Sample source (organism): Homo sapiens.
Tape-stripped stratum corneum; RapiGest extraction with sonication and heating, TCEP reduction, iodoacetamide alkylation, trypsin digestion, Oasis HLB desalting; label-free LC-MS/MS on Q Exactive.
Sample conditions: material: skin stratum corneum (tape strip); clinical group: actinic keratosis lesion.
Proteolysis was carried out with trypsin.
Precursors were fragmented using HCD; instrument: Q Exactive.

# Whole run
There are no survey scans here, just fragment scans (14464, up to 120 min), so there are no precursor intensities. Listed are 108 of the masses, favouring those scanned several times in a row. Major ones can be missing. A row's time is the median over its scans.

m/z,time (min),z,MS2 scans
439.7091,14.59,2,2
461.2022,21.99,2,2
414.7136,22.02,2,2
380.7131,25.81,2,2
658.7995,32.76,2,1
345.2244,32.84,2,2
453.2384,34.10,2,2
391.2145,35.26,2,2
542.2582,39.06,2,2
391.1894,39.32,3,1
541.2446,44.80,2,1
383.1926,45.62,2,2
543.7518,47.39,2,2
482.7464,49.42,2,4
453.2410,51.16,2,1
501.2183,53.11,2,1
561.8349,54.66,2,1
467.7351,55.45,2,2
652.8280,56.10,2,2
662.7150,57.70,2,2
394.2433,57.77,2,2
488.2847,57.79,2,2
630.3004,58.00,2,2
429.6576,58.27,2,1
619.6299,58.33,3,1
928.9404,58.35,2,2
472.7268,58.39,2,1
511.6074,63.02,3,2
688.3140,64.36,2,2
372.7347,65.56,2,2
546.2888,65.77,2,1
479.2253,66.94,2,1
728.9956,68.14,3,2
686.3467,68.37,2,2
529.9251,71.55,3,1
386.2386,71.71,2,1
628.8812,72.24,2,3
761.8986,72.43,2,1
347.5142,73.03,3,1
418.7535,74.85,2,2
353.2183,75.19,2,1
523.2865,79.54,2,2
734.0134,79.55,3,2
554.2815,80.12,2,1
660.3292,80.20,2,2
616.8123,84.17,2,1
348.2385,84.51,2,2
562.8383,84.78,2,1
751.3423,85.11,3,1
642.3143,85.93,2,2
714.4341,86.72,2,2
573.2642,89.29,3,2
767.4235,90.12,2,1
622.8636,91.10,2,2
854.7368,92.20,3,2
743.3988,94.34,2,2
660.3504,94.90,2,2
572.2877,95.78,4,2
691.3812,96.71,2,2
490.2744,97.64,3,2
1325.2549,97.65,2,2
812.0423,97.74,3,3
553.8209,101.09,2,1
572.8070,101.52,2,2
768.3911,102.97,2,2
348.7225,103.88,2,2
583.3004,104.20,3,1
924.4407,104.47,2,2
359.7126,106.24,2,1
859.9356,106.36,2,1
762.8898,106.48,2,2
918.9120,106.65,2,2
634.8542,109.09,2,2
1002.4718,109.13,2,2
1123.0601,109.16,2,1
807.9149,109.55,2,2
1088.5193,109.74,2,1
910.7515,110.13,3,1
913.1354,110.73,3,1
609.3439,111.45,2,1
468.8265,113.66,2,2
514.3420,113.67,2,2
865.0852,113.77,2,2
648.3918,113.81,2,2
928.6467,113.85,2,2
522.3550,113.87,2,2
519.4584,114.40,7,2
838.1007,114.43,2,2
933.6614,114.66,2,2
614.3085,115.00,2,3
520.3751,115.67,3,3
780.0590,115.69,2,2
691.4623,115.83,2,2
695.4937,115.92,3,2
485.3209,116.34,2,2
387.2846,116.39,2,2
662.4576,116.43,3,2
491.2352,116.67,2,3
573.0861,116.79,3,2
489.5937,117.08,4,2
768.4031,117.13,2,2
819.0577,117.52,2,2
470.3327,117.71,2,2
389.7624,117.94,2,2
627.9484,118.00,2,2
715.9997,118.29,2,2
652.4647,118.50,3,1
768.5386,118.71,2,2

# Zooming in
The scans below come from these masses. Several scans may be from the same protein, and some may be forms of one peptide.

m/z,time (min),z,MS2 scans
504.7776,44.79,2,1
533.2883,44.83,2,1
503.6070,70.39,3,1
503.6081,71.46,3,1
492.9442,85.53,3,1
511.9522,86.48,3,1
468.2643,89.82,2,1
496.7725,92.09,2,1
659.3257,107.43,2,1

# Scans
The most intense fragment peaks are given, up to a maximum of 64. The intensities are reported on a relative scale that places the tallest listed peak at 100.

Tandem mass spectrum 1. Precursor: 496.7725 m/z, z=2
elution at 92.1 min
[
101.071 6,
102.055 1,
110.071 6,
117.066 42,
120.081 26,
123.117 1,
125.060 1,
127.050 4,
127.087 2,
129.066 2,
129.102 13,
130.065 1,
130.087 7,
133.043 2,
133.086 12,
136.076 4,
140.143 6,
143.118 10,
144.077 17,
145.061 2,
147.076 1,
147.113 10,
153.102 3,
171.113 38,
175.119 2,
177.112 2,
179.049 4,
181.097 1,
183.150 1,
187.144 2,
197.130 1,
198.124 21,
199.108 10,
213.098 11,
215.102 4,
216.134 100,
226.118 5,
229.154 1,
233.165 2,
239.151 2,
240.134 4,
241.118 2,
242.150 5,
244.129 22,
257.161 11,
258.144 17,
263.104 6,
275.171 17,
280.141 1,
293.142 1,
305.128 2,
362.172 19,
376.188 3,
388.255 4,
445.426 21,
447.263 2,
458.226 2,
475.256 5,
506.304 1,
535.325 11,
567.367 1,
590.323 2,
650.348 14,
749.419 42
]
Sequence: [Carbamidomethyl]-SVVDFIQK
Assignment confidence: 85%
Runners-up: something else - 15%
Protein: Carboxypeptidase A4 (CPA4, Q9UI42)
What each peak is: imm(Q) 101.071 | a(1) 117.066 | imm(F) 120.081 | y(1)-18 129.102 | y(1)-17 130.087 | b(1) 145.061 | y(1) 147.113 | int VD 215.102 | a(2) 216.134 | b(2)-18 226.118 | int IQ 242.150 | b(2) 244.129 | y(2)-18 257.161 | y(2)-17 258.144 | int DF 263.104 | y(2) 275.171 | int VDF 362.172 | int DFI 376.188 | y(3) 388.255 | b(4) 458.226 | int VDFI 475.256 | y(4) 535.325 | y(5) 650.348 | y(6) 749.419

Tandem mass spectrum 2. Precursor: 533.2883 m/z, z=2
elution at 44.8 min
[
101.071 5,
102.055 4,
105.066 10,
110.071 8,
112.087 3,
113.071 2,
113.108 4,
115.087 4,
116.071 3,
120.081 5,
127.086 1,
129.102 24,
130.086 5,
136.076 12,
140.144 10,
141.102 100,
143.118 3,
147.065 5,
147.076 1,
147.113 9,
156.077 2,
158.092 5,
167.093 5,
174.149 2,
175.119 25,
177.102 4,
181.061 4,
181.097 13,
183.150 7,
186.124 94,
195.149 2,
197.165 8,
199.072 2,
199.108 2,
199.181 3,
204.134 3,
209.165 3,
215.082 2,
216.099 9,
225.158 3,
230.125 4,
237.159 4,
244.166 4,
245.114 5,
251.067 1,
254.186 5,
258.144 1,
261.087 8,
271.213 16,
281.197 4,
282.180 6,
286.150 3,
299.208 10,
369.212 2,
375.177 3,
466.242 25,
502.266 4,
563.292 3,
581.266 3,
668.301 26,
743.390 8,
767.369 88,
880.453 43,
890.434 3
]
Sequence: [Carbamidomethyl]-KIVSDYQR
Assignment confidence: 75%
Runners-up: K[Carbamidomethyl]IVSDYQR - 10%
Positional isomers that this scan does not fully resolve.
Protein: Carboxypeptidase A4 (CPA4, Q9UI42)
What each peak is (best match): imm(Q) 101.071 | imm(R-17) 112.087 | imm(Y) 136.076 | y(1)-17 158.092 | y(1) 175.119 | b(1) 186.124 | a(2) 271.213 | b(2)-18 281.197 | b(2)-17 282.180 | y(2)-17 286.150 | b(2) 299.208 | y(3) 466.242 | y(4) 581.266 | y(5) 668.301 | y(6) 767.369 | y(7) 880.453

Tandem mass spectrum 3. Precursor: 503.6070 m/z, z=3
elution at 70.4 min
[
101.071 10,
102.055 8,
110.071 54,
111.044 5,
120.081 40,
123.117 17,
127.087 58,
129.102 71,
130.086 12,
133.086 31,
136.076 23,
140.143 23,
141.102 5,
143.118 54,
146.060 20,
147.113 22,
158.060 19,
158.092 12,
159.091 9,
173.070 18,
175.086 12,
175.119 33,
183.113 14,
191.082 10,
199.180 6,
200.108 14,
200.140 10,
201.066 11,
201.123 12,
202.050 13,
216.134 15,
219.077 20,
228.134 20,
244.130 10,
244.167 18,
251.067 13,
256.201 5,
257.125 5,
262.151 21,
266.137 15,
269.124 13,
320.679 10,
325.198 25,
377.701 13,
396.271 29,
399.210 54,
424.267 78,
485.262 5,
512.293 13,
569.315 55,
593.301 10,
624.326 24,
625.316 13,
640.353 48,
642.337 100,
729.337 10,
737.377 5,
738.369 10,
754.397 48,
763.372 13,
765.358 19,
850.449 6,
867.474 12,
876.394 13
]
Sequence: RPAVW[Dioxidation]LNAGIHSR
Assignment confidence: 90%
Protein: Carboxypeptidase A4 (CPA4, Q9UI42)
What each peak is: imm(H) 110.071 | y(1)-17 158.092 | imm(W) 159.091 | y(1) 175.119 | y(3)^2 200.108 | int LN-28 200.140 | int LN 228.134 | y(2) 262.151 | y(6)^2 320.679 | b(3) 325.198 | y(7)^2 377.701 | a(4) 396.271 | y(3) 399.210 | b(4) 424.267 | y(4) 512.293 | y(5) 569.315 | b(5)-17 625.316 | y(6) 640.353 | b(5) 642.337 | y(7) 754.397 | y(8)-17 850.449 | y(8) 867.474

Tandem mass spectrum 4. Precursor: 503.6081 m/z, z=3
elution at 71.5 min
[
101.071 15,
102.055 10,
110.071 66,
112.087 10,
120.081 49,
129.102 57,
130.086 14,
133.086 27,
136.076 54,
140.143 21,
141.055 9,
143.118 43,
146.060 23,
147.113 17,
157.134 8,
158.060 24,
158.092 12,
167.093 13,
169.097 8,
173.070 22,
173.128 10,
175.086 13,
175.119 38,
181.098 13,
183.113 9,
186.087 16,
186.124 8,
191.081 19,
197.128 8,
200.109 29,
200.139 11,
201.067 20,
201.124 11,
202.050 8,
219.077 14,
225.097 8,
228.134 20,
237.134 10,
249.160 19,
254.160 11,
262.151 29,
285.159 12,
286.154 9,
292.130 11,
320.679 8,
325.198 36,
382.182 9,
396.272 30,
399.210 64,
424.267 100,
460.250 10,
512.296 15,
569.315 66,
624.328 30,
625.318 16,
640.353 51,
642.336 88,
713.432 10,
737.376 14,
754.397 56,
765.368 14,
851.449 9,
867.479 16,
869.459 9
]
Same precursor as scan 3. Recurring here: that scan's y(3), y(3)^2, y(4), y(5), y(6), y(6)^2, y(7) and y(8).
Sequence: RPAVW[Dioxidation]LNAGIHSR
Assignment confidence: 90%
Protein: Carboxypeptidase A4 (CPA4, Q9UI42)
What each peak is: imm(H) 110.071 | imm(R-17) 112.087 | y(1)-17 158.092 | int PA 169.097 | y(1) 175.119 | int NA 186.087 | y(3)^2 200.109 | int LN-28 200.139 | int HS 225.097 | int LN 228.134 | b(2)-17 237.134 | b(2) 254.160 | y(2) 262.151 | y(5)^2 285.159 | y(6)^2 320.679 | b(3) 325.198 | y(3)-17 382.182 | a(4) 396.272 | y(3) 399.210 | b(4) 424.267 | y(4) 512.296 | y(5) 569.315 | b(11)^2 624.328 | y(6) 640.353 | b(5) 642.336 | y(7)-17 737.376 | y(7) 754.397 | b(7)-18 851.449 | y(8) 867.479 | b(7) 869.459

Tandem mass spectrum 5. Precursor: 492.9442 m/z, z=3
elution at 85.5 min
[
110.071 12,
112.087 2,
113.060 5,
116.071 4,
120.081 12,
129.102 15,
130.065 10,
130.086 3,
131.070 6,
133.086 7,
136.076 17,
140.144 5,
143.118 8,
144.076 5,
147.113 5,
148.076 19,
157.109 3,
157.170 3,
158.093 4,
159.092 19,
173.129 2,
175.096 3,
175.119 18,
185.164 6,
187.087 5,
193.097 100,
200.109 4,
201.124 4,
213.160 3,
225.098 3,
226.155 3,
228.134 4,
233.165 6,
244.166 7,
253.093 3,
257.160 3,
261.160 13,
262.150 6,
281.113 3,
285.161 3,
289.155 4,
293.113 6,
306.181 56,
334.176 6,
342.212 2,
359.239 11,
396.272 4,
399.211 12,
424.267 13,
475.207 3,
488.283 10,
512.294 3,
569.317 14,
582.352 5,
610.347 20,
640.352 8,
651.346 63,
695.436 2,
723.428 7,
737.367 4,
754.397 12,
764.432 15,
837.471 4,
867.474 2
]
Relative to scan 3, the neutral mass is about 31.99 Da lighter. Recurring here: scan 3's y(2), y(3), y(3)^2, y(4), y(5), y(6), y(7) and y(8). Shifted by that mass: that scan's b(5) to 610.347.
Sequence: RPAVWLNAGIHSR
Assignment confidence: 99%
Protein: Carboxypeptidase A4 (CPA4, Q9UI42)
What each peak is: imm(H) 110.071 | imm(R-17) 112.087 | y(1)-18 157.109 | y(1)-17 158.093 | imm(W) 159.092 | y(1) 175.119 | y(3)^2 200.109 | y(2) 262.150 | y(5)^2 285.161 | a(4) 396.272 | y(3) 399.211 | b(4) 424.267 | y(4) 512.294 | y(5) 569.317 | a(5) 582.352 | b(5) 610.347 | y(6) 640.352 | a(6) 695.436 | b(6) 723.428 | y(7)-17 737.367 | y(7) 754.397 | b(7) 837.471 | y(8) 867.474

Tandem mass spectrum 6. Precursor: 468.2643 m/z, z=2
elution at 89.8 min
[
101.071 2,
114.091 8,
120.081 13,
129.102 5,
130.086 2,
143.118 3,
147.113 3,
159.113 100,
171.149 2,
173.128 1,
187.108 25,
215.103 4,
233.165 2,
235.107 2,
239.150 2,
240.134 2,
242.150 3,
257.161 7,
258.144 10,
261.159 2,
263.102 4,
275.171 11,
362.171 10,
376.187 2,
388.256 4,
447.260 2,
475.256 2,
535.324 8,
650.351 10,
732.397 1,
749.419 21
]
Compared with scan 1, the neutral mass is about 57.02 Da lighter. Recurring here: that scan's y(1), y(2), y(3), y(4), y(5) and y(6). Shifted by that mass: scan 1's b(2) to 187.108.
Sequence: SVVDFIQK
Assignment confidence: 99%
Protein: Carboxypeptidase A4 (CPA4, Q9UI42)
What each peak is: imm(Q) 101.071 | imm(F) 120.081 | y(1)-18 129.102 | y(1)-17 130.086 | y(1) 147.113 | a(2) 159.113 | b(2) 187.108 | int VD 215.103 | int FI-28 233.165 | int DF-28 235.107 | int IQ 242.150 | y(2)-18 257.161 | y(2)-17 258.144 | int FI 261.159 | int DF 263.102 | y(2) 275.171 | int VDF 362.171 | int DFI 376.187 | y(3) 388.256 | int VDFI 475.256 | y(4) 535.324 | y(5) 650.351 | y(6)-17 732.397 | y(6) 749.419

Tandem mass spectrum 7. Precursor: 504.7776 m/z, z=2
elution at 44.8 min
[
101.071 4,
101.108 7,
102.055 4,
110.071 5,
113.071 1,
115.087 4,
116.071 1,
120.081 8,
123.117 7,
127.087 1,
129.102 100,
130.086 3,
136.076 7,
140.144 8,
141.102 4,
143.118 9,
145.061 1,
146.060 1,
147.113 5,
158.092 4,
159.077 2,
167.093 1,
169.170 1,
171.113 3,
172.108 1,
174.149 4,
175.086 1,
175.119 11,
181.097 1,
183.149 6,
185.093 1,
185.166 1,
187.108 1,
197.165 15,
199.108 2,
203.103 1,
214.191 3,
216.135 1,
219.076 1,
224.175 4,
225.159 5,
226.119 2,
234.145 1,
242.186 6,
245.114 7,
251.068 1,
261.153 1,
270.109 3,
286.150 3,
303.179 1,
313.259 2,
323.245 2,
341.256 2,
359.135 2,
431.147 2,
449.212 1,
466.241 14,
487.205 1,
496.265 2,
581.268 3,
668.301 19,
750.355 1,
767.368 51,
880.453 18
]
Sequence: KIVSDYQR
Assignment confidence: 99%
Protein: Carboxypeptidase A4 (CPA4, Q9UI42)
What each peak is: imm(Q) 101.071 | a(1) 101.108 | imm(Y) 136.076 | y(1)-17 158.092 | y(1) 175.119 | int VS 187.108 | a(2) 214.191 | b(2)-18 224.175 | b(2)-17 225.159 | b(2) 242.186 | y(2)-17 286.150 | y(2) 303.179 | a(3) 313.259 | b(3)-18 323.245 | b(3) 341.256 | y(3)-17 449.212 | y(3) 466.241 | precursor-17^2 496.265 | y(4) 581.268 | y(5) 668.301 | y(6) 767.368 | y(7) 880.453

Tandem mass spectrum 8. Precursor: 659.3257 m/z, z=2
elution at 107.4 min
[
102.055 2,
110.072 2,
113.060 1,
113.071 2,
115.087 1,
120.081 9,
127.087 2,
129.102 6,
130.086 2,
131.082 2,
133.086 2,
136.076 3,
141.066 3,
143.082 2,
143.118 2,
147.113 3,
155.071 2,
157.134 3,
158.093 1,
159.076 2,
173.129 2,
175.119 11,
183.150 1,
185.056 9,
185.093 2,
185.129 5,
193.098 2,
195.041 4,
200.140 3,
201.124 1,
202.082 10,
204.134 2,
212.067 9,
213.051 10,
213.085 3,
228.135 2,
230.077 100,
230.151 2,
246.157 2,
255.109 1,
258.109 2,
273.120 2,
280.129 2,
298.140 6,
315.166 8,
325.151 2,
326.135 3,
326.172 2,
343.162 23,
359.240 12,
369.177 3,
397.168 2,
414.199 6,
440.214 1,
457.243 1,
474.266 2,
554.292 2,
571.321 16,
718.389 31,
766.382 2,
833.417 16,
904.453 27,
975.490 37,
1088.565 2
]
Sequence: DNIAADFPDLAR
Assignment confidence: 99%
Protein: Carboxypeptidase A4 (CPA4, Q9UI42)
What each peak is: int AA-28 115.087 | imm(F) 120.081 | int AA 143.082 | int IA-28 157.134 | y(1)-17 158.093 | y(1) 175.119 | int PD-28 185.093 | int IA 185.129 | int NI-28 200.140 | a(2) 202.082 | b(2)-18 212.067 | b(2)-17 213.051 | int PD 213.085 | int NI 228.135 | b(2) 230.077 | y(2) 246.157 | int AAD 258.109 | a(3) 315.166 | b(3)-18 325.151 | b(3)-17 326.135 | int PDL 326.172 | b(3) 343.162 | y(3) 359.240 | b(4)-17 397.168 | b(4) 414.199 | y(4)-17 457.243 | y(4) 474.266 | y(5)-17 554.292 | y(5) 571.321 | y(6) 718.389 | y(7) 833.417 | y(8) 904.453 | y(9) 975.490 | y(10) 1088.565

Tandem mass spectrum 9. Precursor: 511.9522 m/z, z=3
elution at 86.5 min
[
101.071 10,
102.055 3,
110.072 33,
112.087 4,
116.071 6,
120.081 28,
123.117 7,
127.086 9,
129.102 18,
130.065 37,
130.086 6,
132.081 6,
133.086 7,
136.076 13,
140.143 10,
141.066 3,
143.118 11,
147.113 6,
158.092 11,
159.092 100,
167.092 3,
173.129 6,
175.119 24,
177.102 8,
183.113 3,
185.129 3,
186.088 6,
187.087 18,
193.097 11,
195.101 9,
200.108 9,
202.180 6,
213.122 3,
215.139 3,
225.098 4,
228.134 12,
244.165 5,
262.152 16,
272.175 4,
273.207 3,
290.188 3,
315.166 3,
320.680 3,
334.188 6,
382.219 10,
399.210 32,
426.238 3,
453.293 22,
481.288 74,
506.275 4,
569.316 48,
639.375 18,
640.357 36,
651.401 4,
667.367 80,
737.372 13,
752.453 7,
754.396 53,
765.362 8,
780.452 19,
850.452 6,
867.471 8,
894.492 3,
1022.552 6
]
Against scan 5, the neutral mass is about 57.02 Da heavier. The peaks in common include that scan's y(1), y(2), y(3), y(3)^2, y(5), y(6) and y(7). Moved by the same mass: scan 5's b(4) to 481.288, b(5) to 667.367, b(6) to 780.452, b(7) to 894.492.
Sequence: [Carbamidomethyl]-RPAVWLNAGIHSR
Assignment confidence: 60%
Runners-up: something else - 40%
Protein: Carboxypeptidase A4 (CPA4, Q9UI42), if the peptide is right
What each peak is: imm(H) 110.072 | imm(R-17) 112.087 | y(1)-17 158.092 | imm(W) 159.092 | y(1) 175.119 | int NA 186.088 | y(3)^2 200.108 | int HS 225.098 | int LN 228.134 | y(2) 262.152 | y(6)^2 320.680 | b(5)^2 334.188 | b(3) 382.219 | y(3) 399.210 | a(4) 453.293 | b(4) 481.288 | precursor-17^3 506.275 | y(5) 569.316 | a(5) 639.375 | y(6) 640.357 | b(5) 667.367 | y(7)-17 737.372 | a(6) 752.453 | y(7) 754.396 | b(6) 780.452 | y(8)-17 850.452 | b(7) 894.492 | b(9) 1022.552

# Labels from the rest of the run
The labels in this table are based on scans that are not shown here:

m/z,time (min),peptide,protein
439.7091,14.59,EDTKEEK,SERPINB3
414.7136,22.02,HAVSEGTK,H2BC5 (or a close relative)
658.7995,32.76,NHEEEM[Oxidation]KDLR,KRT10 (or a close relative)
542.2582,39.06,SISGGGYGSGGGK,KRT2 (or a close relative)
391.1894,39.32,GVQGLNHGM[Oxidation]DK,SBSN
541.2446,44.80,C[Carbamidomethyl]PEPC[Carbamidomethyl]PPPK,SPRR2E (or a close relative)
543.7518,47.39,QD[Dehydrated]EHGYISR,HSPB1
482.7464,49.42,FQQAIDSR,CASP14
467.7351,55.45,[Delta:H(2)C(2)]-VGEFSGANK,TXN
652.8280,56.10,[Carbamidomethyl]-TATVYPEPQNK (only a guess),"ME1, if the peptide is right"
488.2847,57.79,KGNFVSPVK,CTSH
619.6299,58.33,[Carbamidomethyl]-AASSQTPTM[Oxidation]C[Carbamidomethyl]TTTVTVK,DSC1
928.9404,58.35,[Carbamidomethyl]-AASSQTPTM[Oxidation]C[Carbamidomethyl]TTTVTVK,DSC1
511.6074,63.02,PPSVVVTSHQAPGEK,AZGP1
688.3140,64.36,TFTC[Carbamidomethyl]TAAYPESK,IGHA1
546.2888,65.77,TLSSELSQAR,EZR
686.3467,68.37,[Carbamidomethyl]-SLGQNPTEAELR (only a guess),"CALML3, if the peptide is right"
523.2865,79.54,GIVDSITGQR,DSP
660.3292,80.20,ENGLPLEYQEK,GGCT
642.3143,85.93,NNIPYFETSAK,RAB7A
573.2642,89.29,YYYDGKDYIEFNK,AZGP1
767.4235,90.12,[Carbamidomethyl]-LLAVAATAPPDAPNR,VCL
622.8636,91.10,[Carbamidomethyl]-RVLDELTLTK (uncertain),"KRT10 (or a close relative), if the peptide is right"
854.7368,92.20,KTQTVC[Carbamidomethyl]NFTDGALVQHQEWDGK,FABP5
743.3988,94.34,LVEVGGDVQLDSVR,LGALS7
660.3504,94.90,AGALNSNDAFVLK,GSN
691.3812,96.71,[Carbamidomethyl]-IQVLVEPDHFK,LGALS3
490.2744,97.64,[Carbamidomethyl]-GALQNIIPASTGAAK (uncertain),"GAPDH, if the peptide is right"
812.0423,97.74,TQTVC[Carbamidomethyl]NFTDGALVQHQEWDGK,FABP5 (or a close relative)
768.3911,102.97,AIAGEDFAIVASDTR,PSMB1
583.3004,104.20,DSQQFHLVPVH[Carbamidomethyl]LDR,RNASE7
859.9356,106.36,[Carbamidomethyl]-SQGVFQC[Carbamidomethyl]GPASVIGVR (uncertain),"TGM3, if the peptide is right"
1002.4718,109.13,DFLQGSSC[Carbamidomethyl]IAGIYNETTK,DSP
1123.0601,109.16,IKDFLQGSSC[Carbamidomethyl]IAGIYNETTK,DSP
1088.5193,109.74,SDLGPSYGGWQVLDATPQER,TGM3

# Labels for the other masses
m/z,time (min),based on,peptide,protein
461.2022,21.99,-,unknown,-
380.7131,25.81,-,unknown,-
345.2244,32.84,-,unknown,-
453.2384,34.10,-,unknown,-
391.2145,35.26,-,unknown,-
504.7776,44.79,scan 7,KIVSDYQR,CPA4
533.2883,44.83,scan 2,[Carbamidomethyl]-KIVSDYQR (site uncertain),CPA4
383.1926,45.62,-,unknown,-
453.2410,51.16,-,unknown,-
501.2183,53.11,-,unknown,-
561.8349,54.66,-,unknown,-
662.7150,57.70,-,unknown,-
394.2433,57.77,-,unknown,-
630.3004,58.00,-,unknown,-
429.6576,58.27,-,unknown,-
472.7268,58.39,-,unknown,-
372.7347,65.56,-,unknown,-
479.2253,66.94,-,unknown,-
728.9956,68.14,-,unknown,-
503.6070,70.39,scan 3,RPAVW[Dioxidation]LNAGIHSR,CPA4
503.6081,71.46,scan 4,RPAVW[Dioxidation]LNAGIHSR,CPA4
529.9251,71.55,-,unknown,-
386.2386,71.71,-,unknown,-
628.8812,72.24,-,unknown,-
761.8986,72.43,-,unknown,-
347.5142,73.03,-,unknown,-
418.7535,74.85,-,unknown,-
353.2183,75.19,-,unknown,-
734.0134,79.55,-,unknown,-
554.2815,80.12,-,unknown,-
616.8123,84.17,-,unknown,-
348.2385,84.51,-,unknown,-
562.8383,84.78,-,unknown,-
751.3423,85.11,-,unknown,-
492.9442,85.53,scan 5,RPAVWLNAGIHSR,CPA4
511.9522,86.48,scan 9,[Carbamidomethyl]-RPAVWLNAGIHSR (uncertain),"CPA4, if the peptide is right"
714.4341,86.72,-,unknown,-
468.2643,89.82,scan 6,SVVDFIQK,CPA4
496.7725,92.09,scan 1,[Carbamidomethyl]-SVVDFIQK,CPA4
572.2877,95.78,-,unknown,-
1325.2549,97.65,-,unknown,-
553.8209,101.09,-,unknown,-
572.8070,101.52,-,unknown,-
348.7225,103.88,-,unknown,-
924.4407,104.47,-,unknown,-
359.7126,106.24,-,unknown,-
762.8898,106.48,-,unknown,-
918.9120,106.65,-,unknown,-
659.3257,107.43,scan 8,DNIAADFPDLAR,CPA4
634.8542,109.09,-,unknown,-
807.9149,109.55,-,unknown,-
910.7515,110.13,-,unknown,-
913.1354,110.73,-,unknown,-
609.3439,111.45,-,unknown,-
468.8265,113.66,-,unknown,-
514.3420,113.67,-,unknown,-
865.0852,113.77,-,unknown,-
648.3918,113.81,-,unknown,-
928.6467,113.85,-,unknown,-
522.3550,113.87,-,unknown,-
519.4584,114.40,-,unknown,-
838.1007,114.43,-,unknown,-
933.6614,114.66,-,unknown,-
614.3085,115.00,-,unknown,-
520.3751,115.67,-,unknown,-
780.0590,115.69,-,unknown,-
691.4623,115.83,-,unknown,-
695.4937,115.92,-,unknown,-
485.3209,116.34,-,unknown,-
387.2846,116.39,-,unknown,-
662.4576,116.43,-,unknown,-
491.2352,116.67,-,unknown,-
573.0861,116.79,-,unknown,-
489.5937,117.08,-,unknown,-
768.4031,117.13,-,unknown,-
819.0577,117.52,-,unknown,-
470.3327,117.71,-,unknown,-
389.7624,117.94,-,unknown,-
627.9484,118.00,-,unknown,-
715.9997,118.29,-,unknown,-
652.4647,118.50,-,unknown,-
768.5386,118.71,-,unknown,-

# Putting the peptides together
- Scans 1, 2, 3, 4, 5, 6, 7 and 8: 4 peptides of Carboxypeptidase A4 (CPA4, Q9UI42). These scans cover residues 134-145, 171-183, 197-204 and 290-297 of its 421 residues. Scan 9 may belong here too.